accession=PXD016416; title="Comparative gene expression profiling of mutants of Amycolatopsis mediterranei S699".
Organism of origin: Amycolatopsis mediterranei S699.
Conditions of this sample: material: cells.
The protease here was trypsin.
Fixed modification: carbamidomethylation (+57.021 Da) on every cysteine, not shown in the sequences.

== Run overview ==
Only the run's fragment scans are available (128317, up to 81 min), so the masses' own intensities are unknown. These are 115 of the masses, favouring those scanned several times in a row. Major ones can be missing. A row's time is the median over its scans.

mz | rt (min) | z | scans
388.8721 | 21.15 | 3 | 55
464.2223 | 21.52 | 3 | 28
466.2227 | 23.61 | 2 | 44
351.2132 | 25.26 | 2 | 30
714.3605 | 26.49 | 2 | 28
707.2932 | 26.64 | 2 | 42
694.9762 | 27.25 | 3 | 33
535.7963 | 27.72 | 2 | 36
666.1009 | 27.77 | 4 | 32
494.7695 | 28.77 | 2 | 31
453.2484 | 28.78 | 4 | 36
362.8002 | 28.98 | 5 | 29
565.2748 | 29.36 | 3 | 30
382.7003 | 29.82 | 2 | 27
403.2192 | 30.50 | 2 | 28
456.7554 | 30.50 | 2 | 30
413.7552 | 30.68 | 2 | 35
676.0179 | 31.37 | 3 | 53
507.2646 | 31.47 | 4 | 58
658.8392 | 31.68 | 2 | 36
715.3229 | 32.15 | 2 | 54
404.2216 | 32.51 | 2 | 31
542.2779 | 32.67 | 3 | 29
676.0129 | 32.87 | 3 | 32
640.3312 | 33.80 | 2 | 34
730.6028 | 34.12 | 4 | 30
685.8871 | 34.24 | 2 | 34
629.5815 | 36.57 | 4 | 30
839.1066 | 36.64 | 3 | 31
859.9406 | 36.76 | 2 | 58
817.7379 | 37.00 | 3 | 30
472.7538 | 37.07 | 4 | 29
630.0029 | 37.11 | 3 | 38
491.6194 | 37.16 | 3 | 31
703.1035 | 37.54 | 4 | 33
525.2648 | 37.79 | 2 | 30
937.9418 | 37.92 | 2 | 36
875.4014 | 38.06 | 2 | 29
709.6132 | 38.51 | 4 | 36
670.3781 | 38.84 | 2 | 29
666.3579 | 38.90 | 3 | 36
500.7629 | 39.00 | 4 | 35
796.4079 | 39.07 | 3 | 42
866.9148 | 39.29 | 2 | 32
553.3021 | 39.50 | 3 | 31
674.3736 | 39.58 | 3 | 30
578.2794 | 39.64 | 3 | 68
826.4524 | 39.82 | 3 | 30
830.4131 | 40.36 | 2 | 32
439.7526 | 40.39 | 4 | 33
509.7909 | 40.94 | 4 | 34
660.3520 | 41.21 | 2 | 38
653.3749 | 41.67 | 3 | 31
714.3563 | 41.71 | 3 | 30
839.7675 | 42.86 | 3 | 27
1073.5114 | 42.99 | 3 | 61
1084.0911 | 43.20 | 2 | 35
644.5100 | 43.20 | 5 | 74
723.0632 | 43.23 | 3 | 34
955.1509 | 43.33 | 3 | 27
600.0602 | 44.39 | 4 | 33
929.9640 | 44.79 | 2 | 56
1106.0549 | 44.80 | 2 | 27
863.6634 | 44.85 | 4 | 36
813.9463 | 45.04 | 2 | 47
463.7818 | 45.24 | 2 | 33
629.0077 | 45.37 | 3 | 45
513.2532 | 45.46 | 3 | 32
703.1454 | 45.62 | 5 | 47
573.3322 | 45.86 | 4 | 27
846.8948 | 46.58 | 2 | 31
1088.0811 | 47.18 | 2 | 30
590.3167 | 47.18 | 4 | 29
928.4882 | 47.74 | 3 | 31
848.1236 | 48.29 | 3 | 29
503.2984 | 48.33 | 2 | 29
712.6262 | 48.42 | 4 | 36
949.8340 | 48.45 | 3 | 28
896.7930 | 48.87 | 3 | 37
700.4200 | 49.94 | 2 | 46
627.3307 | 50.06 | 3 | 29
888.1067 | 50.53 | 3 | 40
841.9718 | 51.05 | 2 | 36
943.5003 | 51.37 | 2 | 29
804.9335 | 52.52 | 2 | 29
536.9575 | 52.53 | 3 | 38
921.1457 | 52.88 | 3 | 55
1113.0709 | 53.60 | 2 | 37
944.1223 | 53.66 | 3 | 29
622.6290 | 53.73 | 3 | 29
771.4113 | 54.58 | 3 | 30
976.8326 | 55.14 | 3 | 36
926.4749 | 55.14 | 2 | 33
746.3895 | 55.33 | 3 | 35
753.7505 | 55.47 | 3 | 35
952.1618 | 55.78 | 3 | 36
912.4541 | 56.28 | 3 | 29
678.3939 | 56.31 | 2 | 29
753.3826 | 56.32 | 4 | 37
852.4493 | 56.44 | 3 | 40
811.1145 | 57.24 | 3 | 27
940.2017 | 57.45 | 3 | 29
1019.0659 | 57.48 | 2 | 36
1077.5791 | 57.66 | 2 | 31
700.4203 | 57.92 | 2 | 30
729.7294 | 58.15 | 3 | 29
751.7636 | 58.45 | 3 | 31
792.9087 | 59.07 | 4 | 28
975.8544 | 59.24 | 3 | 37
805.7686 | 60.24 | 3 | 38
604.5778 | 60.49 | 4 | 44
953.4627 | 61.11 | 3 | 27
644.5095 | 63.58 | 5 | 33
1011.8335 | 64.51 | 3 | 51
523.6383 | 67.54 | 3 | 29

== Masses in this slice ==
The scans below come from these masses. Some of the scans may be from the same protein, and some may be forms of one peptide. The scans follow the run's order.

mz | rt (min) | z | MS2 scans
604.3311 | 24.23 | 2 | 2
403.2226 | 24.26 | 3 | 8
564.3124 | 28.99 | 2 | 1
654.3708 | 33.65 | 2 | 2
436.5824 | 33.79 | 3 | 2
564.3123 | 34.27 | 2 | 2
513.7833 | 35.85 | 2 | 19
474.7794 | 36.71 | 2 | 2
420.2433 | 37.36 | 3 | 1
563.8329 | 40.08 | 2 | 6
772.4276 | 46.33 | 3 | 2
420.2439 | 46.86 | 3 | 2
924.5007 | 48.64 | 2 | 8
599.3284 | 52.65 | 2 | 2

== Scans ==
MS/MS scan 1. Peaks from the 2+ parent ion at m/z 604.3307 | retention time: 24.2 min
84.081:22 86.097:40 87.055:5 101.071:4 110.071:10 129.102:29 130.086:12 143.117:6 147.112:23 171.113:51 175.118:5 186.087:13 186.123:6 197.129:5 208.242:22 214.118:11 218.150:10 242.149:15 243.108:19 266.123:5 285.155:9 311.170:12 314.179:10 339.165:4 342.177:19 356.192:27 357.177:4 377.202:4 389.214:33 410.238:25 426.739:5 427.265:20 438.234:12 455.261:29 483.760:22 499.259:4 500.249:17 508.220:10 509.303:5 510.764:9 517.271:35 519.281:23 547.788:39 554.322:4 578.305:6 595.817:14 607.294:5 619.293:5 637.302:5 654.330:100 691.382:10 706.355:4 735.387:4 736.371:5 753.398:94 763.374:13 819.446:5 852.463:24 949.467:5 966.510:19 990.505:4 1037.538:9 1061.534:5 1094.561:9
Top hit: LGANVVHQGNAK
Reliability: almost certain
Also possible: none
Fragment assignments: imm. K-NH3 at 84.081; imm. L/I at 86.097; imm. N at 87.055; imm. Q at 101.071; imm. H at 110.071; y1-H2O at 129.102; y1-NH3 at 130.086; a2 at 143.117; y1 at 147.112; b2 at 171.113; int AN at 186.087; int NV-CO at 186.123; int NV at 214.118; y2 at 218.150; b3 at 242.149; int GAN at 243.108; int HQ at 266.123; int ANV at 285.155; y3-H2O at 314.179; b4-NH3 at 339.165; int GANV at 342.177; b4 at 356.192; y7++ at 377.202; y4 at 389.214; y8++ at 426.739; a5 at 427.265; b5-NH3 at 438.234; b5 at 455.261; y9++ at 483.760; y5-NH3 at 500.249; y10-NH3++ at 510.764; y5 at 517.271; y10++ at 519.281; y11++ at 547.788; b6 at 554.322; prec-NH3++ at 595.817; y6-NH3 at 637.302; y6 at 654.330; b7 at 691.382; y7-NH3 at 736.371; y7 at 753.398; b8 at 819.446; y8 at 852.463; y9 at 966.510; b10 at 990.505; y10 at 1037.538; b11 at 1061.534; y11 at 1094.561

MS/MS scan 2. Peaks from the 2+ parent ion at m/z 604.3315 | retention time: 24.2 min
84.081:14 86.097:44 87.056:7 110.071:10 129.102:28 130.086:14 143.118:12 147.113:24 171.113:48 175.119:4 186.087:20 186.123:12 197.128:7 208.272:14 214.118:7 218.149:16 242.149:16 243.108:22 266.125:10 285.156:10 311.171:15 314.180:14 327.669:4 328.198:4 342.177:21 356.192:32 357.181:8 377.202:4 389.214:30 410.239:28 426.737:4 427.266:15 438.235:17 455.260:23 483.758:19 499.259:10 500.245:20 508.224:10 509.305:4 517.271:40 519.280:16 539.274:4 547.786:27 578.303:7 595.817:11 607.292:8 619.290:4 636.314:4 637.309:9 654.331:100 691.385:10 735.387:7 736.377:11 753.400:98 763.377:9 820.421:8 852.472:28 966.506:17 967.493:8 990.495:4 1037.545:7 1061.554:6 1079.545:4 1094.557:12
The same precursor as scan 1 and at about the same time. The peaks in common include scan 1's y8, y8++, y9, y9++, y10, y10++, y11 and y11++.
Top hit: LGANVVHQGNAK
Reliability: almost certain
Also possible: none
Fragment assignments: imm. K-NH3 at 84.081; imm. L/I at 86.097; imm. N at 87.056; imm. H at 110.071; y1-H2O at 129.102; y1-NH3 at 130.086; a2 at 143.118; y1 at 147.113; b2 at 171.113; int AN at 186.087; int NV-CO at 186.123; int NV at 214.118; y2 at 218.149; b3 at 242.149; int GAN at 243.108; int HQ at 266.125; int ANV at 285.156; y3-H2O at 314.180; y6++ at 327.669; a4 at 328.198; int GANV at 342.177; b4 at 356.192; y7++ at 377.202; y4 at 389.214; y8++ at 426.737; a5 at 427.266; b5-NH3 at 438.235; b5 at 455.260; y9++ at 483.758; y5-NH3 at 500.245; y5 at 517.271; y10++ at 519.280; y11-NH3++ at 539.274; y11++ at 547.786; prec-NH3++ at 595.817; y6-NH3 at 637.309; y6 at 654.331; b7 at 691.385; y7-NH3 at 736.377; y7 at 753.400; y8 at 852.472; y9 at 966.506; y10 at 1037.545; b11 at 1061.554; y11 at 1094.557

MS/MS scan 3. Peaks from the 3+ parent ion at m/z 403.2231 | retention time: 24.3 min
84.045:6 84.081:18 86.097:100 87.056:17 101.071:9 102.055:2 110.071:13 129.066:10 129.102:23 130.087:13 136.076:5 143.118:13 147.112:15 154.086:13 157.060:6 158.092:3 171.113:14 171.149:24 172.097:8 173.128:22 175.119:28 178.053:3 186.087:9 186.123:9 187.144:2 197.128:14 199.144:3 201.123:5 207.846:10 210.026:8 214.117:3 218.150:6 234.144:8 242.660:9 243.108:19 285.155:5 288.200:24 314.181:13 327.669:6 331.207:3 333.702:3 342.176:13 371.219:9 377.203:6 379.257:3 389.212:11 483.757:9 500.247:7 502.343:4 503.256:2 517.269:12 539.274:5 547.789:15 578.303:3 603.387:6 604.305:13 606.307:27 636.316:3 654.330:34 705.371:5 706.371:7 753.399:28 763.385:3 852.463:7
Same neutral mass as scan 1, at another charge and at about the same time. Shared peaks include scan 1's y4, y5, y6, y7, y7++, y8, y9++ and y11++.
Top hit: LGANVVHQGNAK
Reliability: almost certain
Also possible: none
Fragment assignments: imm. Q-NH3 at 84.045; imm. K-NH3 at 84.081; imm. L/I at 86.097; imm. N at 87.056; imm. Q at 101.071; imm. H at 110.071; int GA at 129.066; y1-H2O at 129.102; y1-NH3 at 130.087; a2 at 143.118; y1 at 147.112; int AN-CO at 158.092; b2 at 171.113; int VV-CO at 171.149; int AN at 186.087; int NV-CO at 186.123; int VV at 199.144; y2-NH3 at 201.123; int NV at 214.117; y2 at 218.150; int GAN at 243.108; int ANV at 285.155; y3-H2O at 314.181; y6++ at 327.669; int GANV at 342.176; y7++ at 377.203; y4 at 389.212; y9++ at 483.757; y5-NH3 at 500.247; y5 at 517.269; y11-NH3++ at 539.274; y11++ at 547.789; y6 at 654.330; y7 at 753.399; y8 at 852.463

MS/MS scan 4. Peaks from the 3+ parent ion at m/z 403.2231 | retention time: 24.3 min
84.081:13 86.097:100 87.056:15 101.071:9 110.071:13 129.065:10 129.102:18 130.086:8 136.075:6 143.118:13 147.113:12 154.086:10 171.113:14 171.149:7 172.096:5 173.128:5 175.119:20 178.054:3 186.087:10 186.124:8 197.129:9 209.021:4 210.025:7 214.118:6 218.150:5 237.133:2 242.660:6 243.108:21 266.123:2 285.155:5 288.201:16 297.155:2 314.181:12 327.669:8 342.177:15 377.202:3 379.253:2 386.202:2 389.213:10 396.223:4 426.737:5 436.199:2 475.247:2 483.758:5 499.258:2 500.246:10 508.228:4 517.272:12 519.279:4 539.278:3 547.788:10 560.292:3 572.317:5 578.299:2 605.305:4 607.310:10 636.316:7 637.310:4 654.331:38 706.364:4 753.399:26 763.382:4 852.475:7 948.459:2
Same precursor as scan 3 and at about the same time. Shared peaks include that scan's y5, y6, y6++, y7, y7++, y8, y9++ and y11++.
Top hit: LGANVVHQGNAK
Reliability: almost certain
Also possible: none
Fragment assignments: imm. K-NH3 at 84.081; imm. L/I at 86.097; imm. N at 87.056; imm. Q at 101.071; imm. H at 110.071; int GA at 129.065; y1-H2O at 129.102; y1-NH3 at 130.086; a2 at 143.118; y1 at 147.113; b2 at 171.113; int AN at 186.087; int NV-CO at 186.124; int NV at 214.118; y2 at 218.150; int VH at 237.133; int GAN at 243.108; int HQ at 266.123; int ANV at 285.155; y3-H2O at 314.181; y6++ at 327.669; int GANV at 342.177; y7++ at 377.202; y4 at 389.213; y8++ at 426.737; y9-NH3++ at 475.247; y9++ at 483.758; y5-NH3 at 500.246; y5 at 517.272; y10++ at 519.279; y11-NH3++ at 539.278; y11++ at 547.788; y6-NH3 at 637.310; y6 at 654.331; y7 at 753.399; y8 at 852.475

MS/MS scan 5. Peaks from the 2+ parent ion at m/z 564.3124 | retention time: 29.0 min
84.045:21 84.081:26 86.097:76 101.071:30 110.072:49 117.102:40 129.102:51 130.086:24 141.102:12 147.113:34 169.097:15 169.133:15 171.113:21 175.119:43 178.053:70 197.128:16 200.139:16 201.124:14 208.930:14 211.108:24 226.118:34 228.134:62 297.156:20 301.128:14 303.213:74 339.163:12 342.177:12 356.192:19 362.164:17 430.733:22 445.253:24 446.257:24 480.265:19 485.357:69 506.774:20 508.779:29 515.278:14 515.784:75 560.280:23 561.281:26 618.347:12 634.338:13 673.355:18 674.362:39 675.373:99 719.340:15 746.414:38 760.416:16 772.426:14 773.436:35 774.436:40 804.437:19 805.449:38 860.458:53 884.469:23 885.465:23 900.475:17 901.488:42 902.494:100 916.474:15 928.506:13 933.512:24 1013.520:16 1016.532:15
Top hit: VQQVLDAAQR
Reliability: almost certain
Also possible: none
Fragment assignments: imm. Q-NH3 at 84.045; imm. L/I at 86.097; imm. Q at 101.071; y1 at 175.119; a2 at 200.139; b2-NH3 at 211.108; b2 at 228.134; b3-NH3 at 339.163; b3 at 356.192; y4 at 445.253; y5 at 560.280; y6 at 673.355; y7 at 772.426; y8 at 900.475

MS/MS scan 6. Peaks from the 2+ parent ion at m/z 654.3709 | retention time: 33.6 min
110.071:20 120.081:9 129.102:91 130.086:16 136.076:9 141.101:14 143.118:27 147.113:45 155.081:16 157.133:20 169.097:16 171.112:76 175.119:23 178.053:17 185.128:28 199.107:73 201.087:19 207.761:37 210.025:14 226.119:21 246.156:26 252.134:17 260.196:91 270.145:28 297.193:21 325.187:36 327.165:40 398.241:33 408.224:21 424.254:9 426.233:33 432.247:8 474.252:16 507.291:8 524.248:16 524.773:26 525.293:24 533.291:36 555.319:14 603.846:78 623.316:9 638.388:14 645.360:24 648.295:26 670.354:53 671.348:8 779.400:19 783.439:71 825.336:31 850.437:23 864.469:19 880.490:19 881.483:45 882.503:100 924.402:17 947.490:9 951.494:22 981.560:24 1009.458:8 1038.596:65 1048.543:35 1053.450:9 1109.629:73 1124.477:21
Top hit: TPAGVVLHTGDIK
Reliability: almost certain
Also possible: none
Fragment assignments: imm. H at 110.071; y1-H2O at 129.102; y1-NH3 at 130.086; int PA-CO at 141.101; y1 at 147.113; int PA at 169.097; a2 at 171.112; b2 at 199.107; int PAG at 226.119; b3-H2O at 252.134; y2 at 260.196; b3 at 270.145; int PAGV at 325.187; b4 at 327.165; a5 at 398.241; b5-H2O at 408.224; int PAGVV at 424.254; b5 at 426.233; y4 at 432.247; b6-H2O at 507.291; b11++ at 524.773; y5 at 533.291; y11++ at 555.319; y12++ at 603.846; b7 at 638.388; prec-H2O++ at 645.360; y6 at 670.354; y7 at 783.439; y8 at 882.503; y9 at 981.560; y10 at 1038.596; b11 at 1048.543; y11 at 1109.629

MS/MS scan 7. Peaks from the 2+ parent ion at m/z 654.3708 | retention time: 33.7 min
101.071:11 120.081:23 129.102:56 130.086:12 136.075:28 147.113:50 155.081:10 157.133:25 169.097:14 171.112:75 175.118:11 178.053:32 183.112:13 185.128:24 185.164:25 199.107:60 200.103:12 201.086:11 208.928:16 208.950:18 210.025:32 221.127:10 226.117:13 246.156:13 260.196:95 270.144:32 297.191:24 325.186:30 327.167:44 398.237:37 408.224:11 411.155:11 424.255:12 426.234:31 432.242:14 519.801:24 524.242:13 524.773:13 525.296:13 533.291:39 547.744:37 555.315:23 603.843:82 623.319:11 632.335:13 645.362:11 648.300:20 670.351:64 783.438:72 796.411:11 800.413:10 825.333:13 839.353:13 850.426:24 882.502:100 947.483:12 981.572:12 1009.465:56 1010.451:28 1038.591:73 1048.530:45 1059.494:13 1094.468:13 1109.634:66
The same precursor as scan 6 and at about the same time. Shared peaks include that scan's y6, y7, y8, y9, y10, y11, y11++ and y12++.
Top hit: TPAGVVLHTGDIK
Reliability: almost certain
Also possible: none
Fragment assignments: y1-H2O at 129.102; y1-NH3 at 130.086; y1 at 147.113; int PA at 169.097; a2 at 171.112; b2 at 199.107; int PAG at 226.117; y2 at 260.196; b3 at 270.144; int PAGV at 325.186; b4 at 327.167; a5 at 398.237; b5-H2O at 408.224; int PAGVV at 424.255; b5 at 426.234; y4 at 432.242; y10++ at 519.801; b11++ at 524.773; b6 at 525.296; y5 at 533.291; y11++ at 555.315; y12++ at 603.843; prec-H2O++ at 645.362; y6 at 670.351; y7 at 783.438; y8 at 882.502; y9 at 981.572; y10 at 1038.591; b11 at 1048.530; y11 at 1109.634

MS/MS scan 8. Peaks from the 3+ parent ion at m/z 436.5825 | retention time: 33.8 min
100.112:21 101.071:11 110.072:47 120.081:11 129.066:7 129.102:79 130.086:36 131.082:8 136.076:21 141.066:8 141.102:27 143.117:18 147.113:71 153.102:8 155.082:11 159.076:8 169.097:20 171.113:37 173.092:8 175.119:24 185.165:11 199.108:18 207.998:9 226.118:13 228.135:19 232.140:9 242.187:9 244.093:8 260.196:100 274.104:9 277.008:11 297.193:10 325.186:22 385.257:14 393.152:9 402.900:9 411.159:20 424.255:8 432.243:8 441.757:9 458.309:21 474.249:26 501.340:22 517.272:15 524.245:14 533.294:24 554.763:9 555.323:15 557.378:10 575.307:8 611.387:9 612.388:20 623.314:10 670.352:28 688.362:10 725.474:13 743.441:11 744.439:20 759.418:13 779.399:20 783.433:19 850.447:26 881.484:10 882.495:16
The same neutral mass as scan 7, in a different charge state and at about the same time. Recurring here: that scan's y1, y2, y4, y5, y6, y7, y8 and y11++.
Top hit: TPAGVVLHTGDIK
Reliability: almost certain
Also possible: none
Fragment assignments: imm. H at 110.072; y1-H2O at 129.102; y1-NH3 at 130.086; y1 at 147.113; a2 at 171.113; b2 at 199.108; int PAG at 226.118; int AGV at 228.135; y2-H2O at 242.187; y2 at 260.196; int TGD at 274.104; int PAGV at 325.186; y12+++ at 402.900; int HTGD at 411.159; int PAGVV at 424.255; y4 at 432.243; y8++ at 441.757; y5 at 533.294; y11++ at 555.323; y6 at 670.352; y7 at 783.433; y8 at 882.495

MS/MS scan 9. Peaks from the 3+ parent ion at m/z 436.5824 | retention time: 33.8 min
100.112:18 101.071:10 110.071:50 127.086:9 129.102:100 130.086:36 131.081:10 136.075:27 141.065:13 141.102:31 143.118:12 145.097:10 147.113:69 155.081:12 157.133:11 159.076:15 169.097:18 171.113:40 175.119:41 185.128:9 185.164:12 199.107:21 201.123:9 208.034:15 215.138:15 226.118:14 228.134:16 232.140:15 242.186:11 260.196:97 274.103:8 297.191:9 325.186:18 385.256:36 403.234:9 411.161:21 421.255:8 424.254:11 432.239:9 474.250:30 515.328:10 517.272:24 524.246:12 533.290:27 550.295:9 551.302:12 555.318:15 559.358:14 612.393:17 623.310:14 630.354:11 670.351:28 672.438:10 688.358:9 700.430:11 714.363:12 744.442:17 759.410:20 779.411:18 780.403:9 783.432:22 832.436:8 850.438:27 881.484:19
The same precursor as scan 8 and at about the same time. Recurring here: that scan's b2, y1, y2, y4, y5, y6, y7 and y11++.
Top hit: TPAGVVLHTGDIK
Reliability: almost certain
Also possible: none
Fragment assignments: imm. H at 110.071; y1-H2O at 129.102; y1-NH3 at 130.086; y1 at 147.113; a2 at 171.113; b2 at 199.107; int PAG at 226.118; int AGV at 228.134; y2-H2O at 242.186; y2 at 260.196; int TGD at 274.103; int PAGV at 325.186; int HTGD at 411.161; int PAGVV at 424.254; y4 at 432.239; y5 at 533.290; y11++ at 555.318; y6 at 670.351; y7 at 783.432

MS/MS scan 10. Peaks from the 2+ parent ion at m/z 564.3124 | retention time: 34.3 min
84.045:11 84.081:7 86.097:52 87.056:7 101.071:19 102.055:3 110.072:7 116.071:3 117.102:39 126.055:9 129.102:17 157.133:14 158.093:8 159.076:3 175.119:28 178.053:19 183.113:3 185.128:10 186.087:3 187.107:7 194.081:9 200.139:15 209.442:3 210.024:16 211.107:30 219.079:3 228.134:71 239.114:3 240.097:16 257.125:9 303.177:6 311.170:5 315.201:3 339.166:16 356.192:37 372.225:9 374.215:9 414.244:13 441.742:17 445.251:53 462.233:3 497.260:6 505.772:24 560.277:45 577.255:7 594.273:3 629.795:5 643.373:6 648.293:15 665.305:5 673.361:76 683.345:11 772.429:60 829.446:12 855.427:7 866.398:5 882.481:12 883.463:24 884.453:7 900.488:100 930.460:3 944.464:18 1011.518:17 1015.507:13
The same precursor as scan 5, but 5 min later. The peaks in common include that scan's b2, b3, y1, y4, y5, y6, y7 and y8.
Top hit: VQQVLDAAQR
Reliability: almost certain
Also possible: none
Fragment assignments: imm. Q-NH3 at 84.045; imm. L/I at 86.097; imm. Q at 101.071; y1-NH3 at 158.093; y1 at 175.119; a2 at 200.139; b2-NH3 at 211.107; b2 at 228.134; int QQ at 257.125; y2 at 303.177; b3-NH3 at 339.166; b3 at 356.192; y3 at 374.215; y8-H2O++ at 441.742; y4 at 445.251; y9-H2O++ at 505.772; y5 at 560.277; y6 at 673.361; y7 at 772.429; y8-H2O at 882.481; y8-NH3 at 883.463; y8 at 900.488; y9-NH3 at 1011.518

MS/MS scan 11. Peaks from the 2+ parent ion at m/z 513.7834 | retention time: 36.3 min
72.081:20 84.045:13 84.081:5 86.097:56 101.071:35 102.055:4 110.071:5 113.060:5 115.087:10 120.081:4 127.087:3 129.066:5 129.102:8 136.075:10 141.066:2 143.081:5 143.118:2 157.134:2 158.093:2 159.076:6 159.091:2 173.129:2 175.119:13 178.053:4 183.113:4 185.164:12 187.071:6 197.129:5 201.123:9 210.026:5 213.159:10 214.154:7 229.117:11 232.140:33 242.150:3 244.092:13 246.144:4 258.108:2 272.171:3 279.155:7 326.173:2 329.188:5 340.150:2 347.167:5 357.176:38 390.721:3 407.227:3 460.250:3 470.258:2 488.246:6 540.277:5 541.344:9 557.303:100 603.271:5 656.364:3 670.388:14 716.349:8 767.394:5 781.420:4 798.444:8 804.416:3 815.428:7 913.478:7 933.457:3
Top hit: LDQLPLDGR
Reliability: almost certain
Also possible: none
Fragment assignments: imm. Q-NH3 at 84.045; imm. L/I at 86.097; imm. Q at 101.071; y1-NH3 at 158.093; y1 at 175.119; a2 at 201.123; int QL-CO at 214.154; b2 at 229.117; y2 at 232.140; int QL at 242.150; int DQ at 244.092; y5++ at 279.155; int PLD at 326.173; b3-NH3 at 340.150; y3 at 347.167; b3 at 357.176; y7-H2O++ at 390.721; y4 at 460.250; b4 at 470.258; y5-NH3 at 540.277; y5 at 557.303; y6 at 670.388; y7-NH3 at 781.420; y7 at 798.444; y8 at 913.478

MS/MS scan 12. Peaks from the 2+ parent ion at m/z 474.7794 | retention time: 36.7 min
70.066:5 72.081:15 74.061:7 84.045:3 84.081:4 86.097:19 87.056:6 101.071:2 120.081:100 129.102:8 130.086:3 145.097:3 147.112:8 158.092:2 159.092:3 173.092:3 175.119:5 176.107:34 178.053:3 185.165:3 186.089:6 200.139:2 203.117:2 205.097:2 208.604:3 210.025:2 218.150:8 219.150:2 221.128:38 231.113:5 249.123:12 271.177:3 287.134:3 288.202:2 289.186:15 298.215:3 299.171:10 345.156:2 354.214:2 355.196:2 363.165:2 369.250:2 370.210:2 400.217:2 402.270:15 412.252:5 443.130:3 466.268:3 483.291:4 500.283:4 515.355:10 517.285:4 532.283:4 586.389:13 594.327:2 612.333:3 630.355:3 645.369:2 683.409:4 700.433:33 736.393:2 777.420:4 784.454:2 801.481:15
Top hit: FTNALLAAK
Reliability: almost certain
Also possible: none
Fragment assignments: imm. T at 74.061; imm. K-NH3 at 84.081; imm. L/I at 86.097; imm. N at 87.056; imm. F at 120.081; y1-H2O at 129.102; y1-NH3 at 130.086; y1 at 147.112; int NA-CO at 158.092; int NA at 186.089; y2-H2O at 200.139; y2 at 218.150; a2 at 221.128; b2-H2O at 231.113; b2 at 249.123; y3-H2O at 271.177; int TNA at 287.134; y3 at 289.186; int NAL at 299.171; b3-H2O at 345.156; b3 at 363.165; int ALLA at 369.250; int TNAL at 400.217; y4 at 402.270; int NALL at 412.252; prec-NH3++ at 466.268; y5 at 515.355; y6 at 586.389; y7-NH3 at 683.409; y7 at 700.433; y8-NH3 at 784.454; y8 at 801.481

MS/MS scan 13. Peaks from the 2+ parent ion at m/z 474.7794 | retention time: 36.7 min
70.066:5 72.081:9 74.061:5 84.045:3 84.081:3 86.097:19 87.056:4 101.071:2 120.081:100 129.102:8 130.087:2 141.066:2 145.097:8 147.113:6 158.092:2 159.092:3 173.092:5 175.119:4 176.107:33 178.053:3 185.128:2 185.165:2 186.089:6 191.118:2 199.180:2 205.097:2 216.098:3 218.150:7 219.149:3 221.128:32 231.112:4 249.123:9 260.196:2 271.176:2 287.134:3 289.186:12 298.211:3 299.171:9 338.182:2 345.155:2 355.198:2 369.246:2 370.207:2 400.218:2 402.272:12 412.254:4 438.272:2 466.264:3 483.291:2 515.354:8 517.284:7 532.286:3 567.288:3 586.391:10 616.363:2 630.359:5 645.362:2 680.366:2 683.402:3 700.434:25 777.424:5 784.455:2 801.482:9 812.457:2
Same precursor as scan 12 and at about the same time. The peaks in common include that scan's y1, y2, y3, y4, y5, y6, y7 and y8.
Top hit: FTNALLAAK
Reliability: almost certain
Also possible: none
Fragment assignments: imm. T at 74.061; imm. K-NH3 at 84.081; imm. L/I at 86.097; imm. N at 87.056; imm. F at 120.081; y1-H2O at 129.102; y1-NH3 at 130.087; y1 at 147.113; int NA-CO at 158.092; int AL at 185.128; int NA at 186.089; int TN at 216.098; y2 at 218.150; a2 at 221.128; b2-H2O at 231.112; b2 at 249.123; y3-H2O at 271.176; int TNA at 287.134; y3 at 289.186; int ALL at 298.211; int NAL at 299.171; b3-H2O at 345.155; int TNAL at 400.218; y4 at 402.272; int NALL at 412.254; prec-NH3++ at 466.264; y5 at 515.354; y6 at 586.391; y7-NH3 at 683.402; y7 at 700.434; y8-NH3 at 784.455; y8 at 801.482

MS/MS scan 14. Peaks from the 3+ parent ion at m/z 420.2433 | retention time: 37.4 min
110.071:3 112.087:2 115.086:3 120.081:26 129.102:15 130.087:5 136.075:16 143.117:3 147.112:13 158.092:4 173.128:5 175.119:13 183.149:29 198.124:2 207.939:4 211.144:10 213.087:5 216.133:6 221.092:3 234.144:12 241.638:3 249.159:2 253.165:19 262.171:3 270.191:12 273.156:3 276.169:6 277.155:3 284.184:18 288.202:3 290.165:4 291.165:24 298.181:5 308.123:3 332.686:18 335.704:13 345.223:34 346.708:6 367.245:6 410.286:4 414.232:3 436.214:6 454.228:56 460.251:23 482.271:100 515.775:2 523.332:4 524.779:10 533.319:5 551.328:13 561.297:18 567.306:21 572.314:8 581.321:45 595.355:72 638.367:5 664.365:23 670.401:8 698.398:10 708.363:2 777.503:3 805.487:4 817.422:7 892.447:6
Top hit: LRPDLPIYGSK
Reliability: almost certain
Also possible: none
Fragment assignments: imm. R-NH3 at 112.087; y1-H2O at 129.102; y1-NH3 at 130.087; imm. Y at 136.075; y1 at 147.112; b3-H2O++ at 175.119; int LP-CO at 183.149; int LP at 211.144; int PD at 213.087; y2-H2O at 216.133; int YG at 221.092; y2 at 234.144; b4++ at 241.638; int IY-CO at 249.159; b2-NH3 at 253.165; b2 at 270.191; y3-H2O at 273.156; int IY at 277.155; y3 at 291.165; b5++ at 298.181; int YGS at 308.123; y6++ at 332.686; b6++ at 346.708; b3 at 367.245; y4-H2O at 436.214; y4 at 454.228; b4 at 482.271; b5 at 595.355; y6 at 664.365; b7 at 805.487

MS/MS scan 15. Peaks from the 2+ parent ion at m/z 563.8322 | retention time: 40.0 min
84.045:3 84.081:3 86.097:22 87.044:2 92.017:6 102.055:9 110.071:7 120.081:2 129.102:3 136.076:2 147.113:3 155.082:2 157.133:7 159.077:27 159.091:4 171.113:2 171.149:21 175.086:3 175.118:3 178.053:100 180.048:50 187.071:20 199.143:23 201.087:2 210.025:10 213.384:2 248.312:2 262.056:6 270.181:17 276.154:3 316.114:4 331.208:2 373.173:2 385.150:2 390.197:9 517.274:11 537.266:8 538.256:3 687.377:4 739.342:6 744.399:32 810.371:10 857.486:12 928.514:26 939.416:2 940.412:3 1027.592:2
Top hit: VVALGGIGEVGR
Reliability: almost certain
Also possible: none
Fragment assignments: imm. E-H2O at 84.045; imm. L/I at 86.097; imm. E at 102.055; a2 at 171.149; y1 at 175.118; b2 at 199.143; b3 at 270.181; y3 at 331.208; y5 at 517.274; y7 at 687.377; y8 at 744.399; y9 at 857.486; y10 at 928.514; y11 at 1027.592

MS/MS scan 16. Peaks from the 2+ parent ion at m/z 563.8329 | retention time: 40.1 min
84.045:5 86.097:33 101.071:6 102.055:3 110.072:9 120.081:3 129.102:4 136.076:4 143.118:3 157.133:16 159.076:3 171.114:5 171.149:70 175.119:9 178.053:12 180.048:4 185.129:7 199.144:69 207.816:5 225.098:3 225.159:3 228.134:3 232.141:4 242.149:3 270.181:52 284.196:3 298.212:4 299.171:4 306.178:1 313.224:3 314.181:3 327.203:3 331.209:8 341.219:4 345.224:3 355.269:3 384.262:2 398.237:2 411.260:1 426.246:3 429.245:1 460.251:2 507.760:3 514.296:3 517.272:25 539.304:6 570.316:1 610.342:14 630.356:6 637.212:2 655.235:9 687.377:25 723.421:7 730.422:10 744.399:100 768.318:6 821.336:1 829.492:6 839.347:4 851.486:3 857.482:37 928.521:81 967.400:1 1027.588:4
The same precursor as scan 15 and at about the same time. The peaks in common include scan 15's y1, y3, y5, y7, y8, y9, y10 and y11.
Top hit: VVALGGIGEVGR
Reliability: almost certain
Also possible: none
Fragment assignments: imm. E-H2O at 84.045; imm. L/I at 86.097; imm. E at 102.055; int VA-CO at 143.118; int AL-CO at 157.133; int VA at 171.114; a2 at 171.149; y1 at 175.119; int AL at 185.129; b2 at 199.144; int LGG at 228.134; y2 at 232.141; int ALG at 242.149; b3 at 270.181; int VAL at 284.196; int ALGG at 299.171; y3-NH3 at 314.181; y3 at 331.209; int VALG at 341.219; y9++ at 429.245; y4 at 460.251; y11++ at 514.296; y5 at 517.272; y6 at 630.356; y7 at 687.377; y8 at 744.399; y9 at 857.482; y10 at 928.521; y11 at 1027.588

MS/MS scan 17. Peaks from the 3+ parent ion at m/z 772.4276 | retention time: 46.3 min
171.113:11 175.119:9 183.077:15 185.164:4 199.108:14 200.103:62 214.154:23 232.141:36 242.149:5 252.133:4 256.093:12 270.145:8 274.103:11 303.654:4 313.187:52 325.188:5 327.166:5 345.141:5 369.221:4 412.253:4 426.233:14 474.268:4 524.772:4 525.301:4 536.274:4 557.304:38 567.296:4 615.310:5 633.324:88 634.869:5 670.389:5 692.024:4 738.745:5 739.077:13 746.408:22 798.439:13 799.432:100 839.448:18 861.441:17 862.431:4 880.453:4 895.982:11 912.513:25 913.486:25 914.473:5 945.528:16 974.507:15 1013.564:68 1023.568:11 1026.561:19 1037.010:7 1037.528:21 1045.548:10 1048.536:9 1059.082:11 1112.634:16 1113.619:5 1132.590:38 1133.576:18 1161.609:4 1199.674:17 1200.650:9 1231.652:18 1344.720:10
Compared with scan 6, this peptide measures about 1007.53 Da heavier. Shared peaks include scan 6's b2, b3, b4, b5, b11 and b11++. Shifted by that mass, divided by the ion's charge: that scan's y11++ to 1059.082 (y20++ here).
Top hit: TPAGVVLHTGDIKLDQLPLDGR
Reliability: almost certain
Also possible: none
Fragment assignments: a2 at 171.113; y1 at 175.119; b2 at 199.108; y2 at 232.141; a3 at 242.149; b3-H2O at 252.133; int TGD-H2O at 256.093; b3 at 270.145; int TGD at 274.103; int PAGV at 325.188; b4 at 327.166; b5 at 426.233; b11++ at 524.772; b6 at 525.301; y5 at 557.304; y6 at 670.389; y21+++ at 738.745; y21+++ isotope at 739.077; y7 at 798.439; y15++ at 839.448; y16++ at 895.982; y8 at 913.486; y17++ at 945.528; y19++ at 1023.568; y9 at 1026.561; b11 at 1048.536; y20++ at 1059.082; b12 at 1161.609
Another precursor seems to contribute: AQLVSALDLPPYEK, charge 2, m/z 772.43; its peaks: b2 at 200.103; b3 at 313.187; b4 at 412.253; y4 at 536.274; y5 at 633.324; y6 at 746.408; y9 at 1045.548; y10 at 1132.590; y11 at 1231.652

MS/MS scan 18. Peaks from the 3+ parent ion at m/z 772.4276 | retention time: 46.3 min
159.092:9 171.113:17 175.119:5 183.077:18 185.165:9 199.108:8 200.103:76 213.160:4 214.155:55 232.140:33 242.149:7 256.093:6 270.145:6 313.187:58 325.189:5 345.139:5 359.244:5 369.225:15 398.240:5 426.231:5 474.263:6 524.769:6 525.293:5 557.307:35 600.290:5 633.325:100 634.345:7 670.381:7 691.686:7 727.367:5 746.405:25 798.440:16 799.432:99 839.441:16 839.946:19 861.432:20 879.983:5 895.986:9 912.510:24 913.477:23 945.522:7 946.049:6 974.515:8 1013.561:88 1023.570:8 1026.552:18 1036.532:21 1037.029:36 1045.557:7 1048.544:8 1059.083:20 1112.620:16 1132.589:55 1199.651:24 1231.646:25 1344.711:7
The same precursor as scan 17 and at about the same time. The peaks in common include that scan's y7, y8, y9, y15++, y16++, y17++, y19++ and y20++.
Top hit: TPAGVVLHTGDIKLDQLPLDGR
Reliability: almost certain
Also possible: none
Fragment assignments: a2 at 171.113; y1 at 175.119; b2 at 199.108; y2 at 232.140; a3 at 242.149; b3 at 270.145; a5 at 398.240; b5 at 426.231; b11++ at 524.769; b6 at 525.293; y5 at 557.307; y6 at 670.381; y7 at 798.440; y15++ at 839.441; y15++ isotope at 839.946; b17++ at 879.983; y16++ at 895.986; y8 at 913.477; y17++ at 945.522; y19++ at 1023.570; y9 at 1026.552; b11 at 1048.544; y20++ at 1059.083
Another precursor seems to contribute: AQLVSALDLPPYEK, charge 2, m/z 772.43; its peaks: b2 at 200.103; b3 at 313.187; y5 at 633.325; y6 at 746.405; y7 at 861.432; y8 at 974.515; y9 at 1045.557; y10 at 1132.589; y11 at 1231.646

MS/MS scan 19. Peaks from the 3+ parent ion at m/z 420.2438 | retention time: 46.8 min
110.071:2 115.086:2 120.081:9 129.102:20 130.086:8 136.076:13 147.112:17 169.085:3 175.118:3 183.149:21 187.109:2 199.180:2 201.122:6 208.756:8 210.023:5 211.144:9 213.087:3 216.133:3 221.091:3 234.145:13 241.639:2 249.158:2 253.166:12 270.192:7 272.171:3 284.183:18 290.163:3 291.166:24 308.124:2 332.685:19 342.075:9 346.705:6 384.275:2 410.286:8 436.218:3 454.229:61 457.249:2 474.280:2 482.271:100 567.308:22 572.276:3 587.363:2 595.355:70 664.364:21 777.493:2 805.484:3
The same precursor as scan 14, but 9 min later. The peaks in common include scan 14's b6++, b7, y1, y2, y3, y4, y6 and y6++.
Top hit: LRPDLPIYGSK
Reliability: almost certain
Also possible: none
Fragment assignments: y1-H2O at 129.102; y1-NH3 at 130.086; imm. Y at 136.076; y1 at 147.112; b3-H2O++ at 175.118; int LP-CO at 183.149; int LP at 211.144; int PD at 213.087; y2-H2O at 216.133; int YG at 221.091; y2 at 234.145; b4++ at 241.639; b2-NH3 at 253.166; b2 at 270.192; y3 at 291.166; int YGS at 308.124; y6++ at 332.685; b6++ at 346.705; y4-H2O at 436.218; y4 at 454.229; b4 at 482.271; y5 at 567.308; b5 at 595.355; y6 at 664.364; a7 at 777.493; b7 at 805.484

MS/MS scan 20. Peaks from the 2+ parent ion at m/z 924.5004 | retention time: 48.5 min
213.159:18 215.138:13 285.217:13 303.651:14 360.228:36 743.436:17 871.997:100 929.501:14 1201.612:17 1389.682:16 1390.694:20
Top hit: VLFVSTGSQGEPLSALSR
Reliability: highly likely
Also possible: none
Fragment assignments: b2 at 213.159; b3 at 360.228; y7 at 743.436; y9 at 929.501; y12 at 1201.612; y14 at 1389.682; y14 isotope at 1390.694

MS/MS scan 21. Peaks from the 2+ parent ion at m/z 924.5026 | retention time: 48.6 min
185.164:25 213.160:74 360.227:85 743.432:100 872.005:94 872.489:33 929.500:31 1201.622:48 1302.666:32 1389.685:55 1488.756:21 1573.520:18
The same precursor as scan 20 and at about the same time. The peaks in common include scan 20's b2, b3, y7, y9, y12 and y14.
Top hit: VLFVSTGSQGEPLSALSR
Reliability: highly likely
Also possible: none
Fragment assignments: a2 at 185.164; b2 at 213.160; b3 at 360.227; y7 at 743.432; y8 at 872.489; y9 at 929.500; y12 at 1201.622; y13 at 1302.666; y14 at 1389.685; y15 at 1488.756

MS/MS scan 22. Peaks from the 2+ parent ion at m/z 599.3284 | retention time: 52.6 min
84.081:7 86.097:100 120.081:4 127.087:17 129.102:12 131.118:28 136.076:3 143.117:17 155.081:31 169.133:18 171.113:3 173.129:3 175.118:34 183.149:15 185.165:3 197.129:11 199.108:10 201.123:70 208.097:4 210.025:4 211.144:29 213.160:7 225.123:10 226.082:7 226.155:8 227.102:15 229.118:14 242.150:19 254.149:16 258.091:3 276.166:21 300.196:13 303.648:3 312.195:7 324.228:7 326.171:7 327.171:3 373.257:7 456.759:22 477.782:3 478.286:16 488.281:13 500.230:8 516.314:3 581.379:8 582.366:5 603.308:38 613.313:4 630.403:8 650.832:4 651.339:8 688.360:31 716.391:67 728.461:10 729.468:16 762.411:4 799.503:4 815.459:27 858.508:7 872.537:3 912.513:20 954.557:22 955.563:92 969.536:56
Top hit: DIGPVLDDVVR
Reliability: almost certain
Also possible: none
Fragment assignments: imm. L/I at 86.097; int GP-CO at 127.087; int IG-CO at 143.117; int GP at 155.081; int PV-CO at 169.133; int IG at 171.113; y1 at 175.118; int VL-CO at 185.165; int PV at 197.129; a2 at 201.123; int VL at 213.160; b2 at 229.118; int GPV at 254.149; y3 at 373.257; y8++ at 456.759; y4 at 488.281; y5 at 603.308; y6 at 716.391; y7 at 815.459; y8 at 912.513; y9 at 969.536

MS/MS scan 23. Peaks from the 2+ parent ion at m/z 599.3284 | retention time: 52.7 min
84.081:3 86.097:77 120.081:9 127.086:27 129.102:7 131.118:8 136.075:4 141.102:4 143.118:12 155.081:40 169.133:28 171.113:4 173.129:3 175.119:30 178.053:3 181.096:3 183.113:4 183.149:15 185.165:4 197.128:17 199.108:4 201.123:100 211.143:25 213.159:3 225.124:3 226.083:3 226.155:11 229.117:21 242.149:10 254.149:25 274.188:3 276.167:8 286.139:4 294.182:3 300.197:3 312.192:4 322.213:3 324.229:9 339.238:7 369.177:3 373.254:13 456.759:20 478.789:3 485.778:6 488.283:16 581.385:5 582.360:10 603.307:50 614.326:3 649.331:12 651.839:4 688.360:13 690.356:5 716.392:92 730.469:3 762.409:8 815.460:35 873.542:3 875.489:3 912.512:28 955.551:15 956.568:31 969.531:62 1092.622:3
Same precursor as scan 22 and at about the same time. Recurring here: that scan's y3, y4, y5, y6, y7, y8, y8++ and y9.
Top hit: DIGPVLDDVVR
Reliability: almost certain
Also possible: none
Fragment assignments: imm. L/I at 86.097; int GP-CO at 127.086; int IG-CO at 143.118; int GP at 155.081; int PV-CO at 169.133; int IG at 171.113; y1 at 175.119; int VL-CO at 185.165; int PV at 197.128; a2 at 201.123; int VL at 213.159; b2 at 229.117; int GPV at 254.149; y2 at 274.188; b3 at 286.139; y3 at 373.254; y8++ at 456.759; y4 at 488.283; y5 at 603.307; y6 at 716.392; y7 at 815.460; y8 at 912.512; y9 at 969.531

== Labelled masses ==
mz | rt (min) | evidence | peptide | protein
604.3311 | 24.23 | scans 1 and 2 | LGANVVHQGNAK | rnj
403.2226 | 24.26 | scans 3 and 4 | LGANVVHQGNAK | rnj
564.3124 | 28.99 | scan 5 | VQQVLDAAQR | rnj
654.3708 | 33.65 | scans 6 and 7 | TPAGVVLHTGDIK | rnj
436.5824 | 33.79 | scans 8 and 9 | TPAGVVLHTGDIK | rnj
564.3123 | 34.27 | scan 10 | VQQVLDAAQR | rnj
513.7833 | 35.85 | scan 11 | LDQLPLDGR | rnj
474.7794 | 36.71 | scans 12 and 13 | FTNALLAAK | rnj
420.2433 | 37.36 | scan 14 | LRPDLPIYGSK | rnj
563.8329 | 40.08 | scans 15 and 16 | VVALGGIGEVGR | rnj
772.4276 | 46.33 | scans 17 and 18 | TPAGVVLHTGDIKLDQLPLDGR | rnj
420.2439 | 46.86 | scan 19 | LRPDLPIYGSK | rnj
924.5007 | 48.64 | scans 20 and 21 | VLFVSTGSQGEPLSALSR | rnj
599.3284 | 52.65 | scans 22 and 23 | DIGPVLDDVVR | rnj

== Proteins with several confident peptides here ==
- Scans 1, 2, 3, 4, 5, 6, 7, 8, 9, 10, 11, 12, 13, 14, 15, 16, 17, 18, 19, 20, 21, 22 and 23: 10 peptides of Ribonuclease J (rnj, A0A9R0UBD9). These scans cover residues 3-14, 81-100, 145-166, 202-212, 230-239, 285-302 and 343-354 of its 544 residues.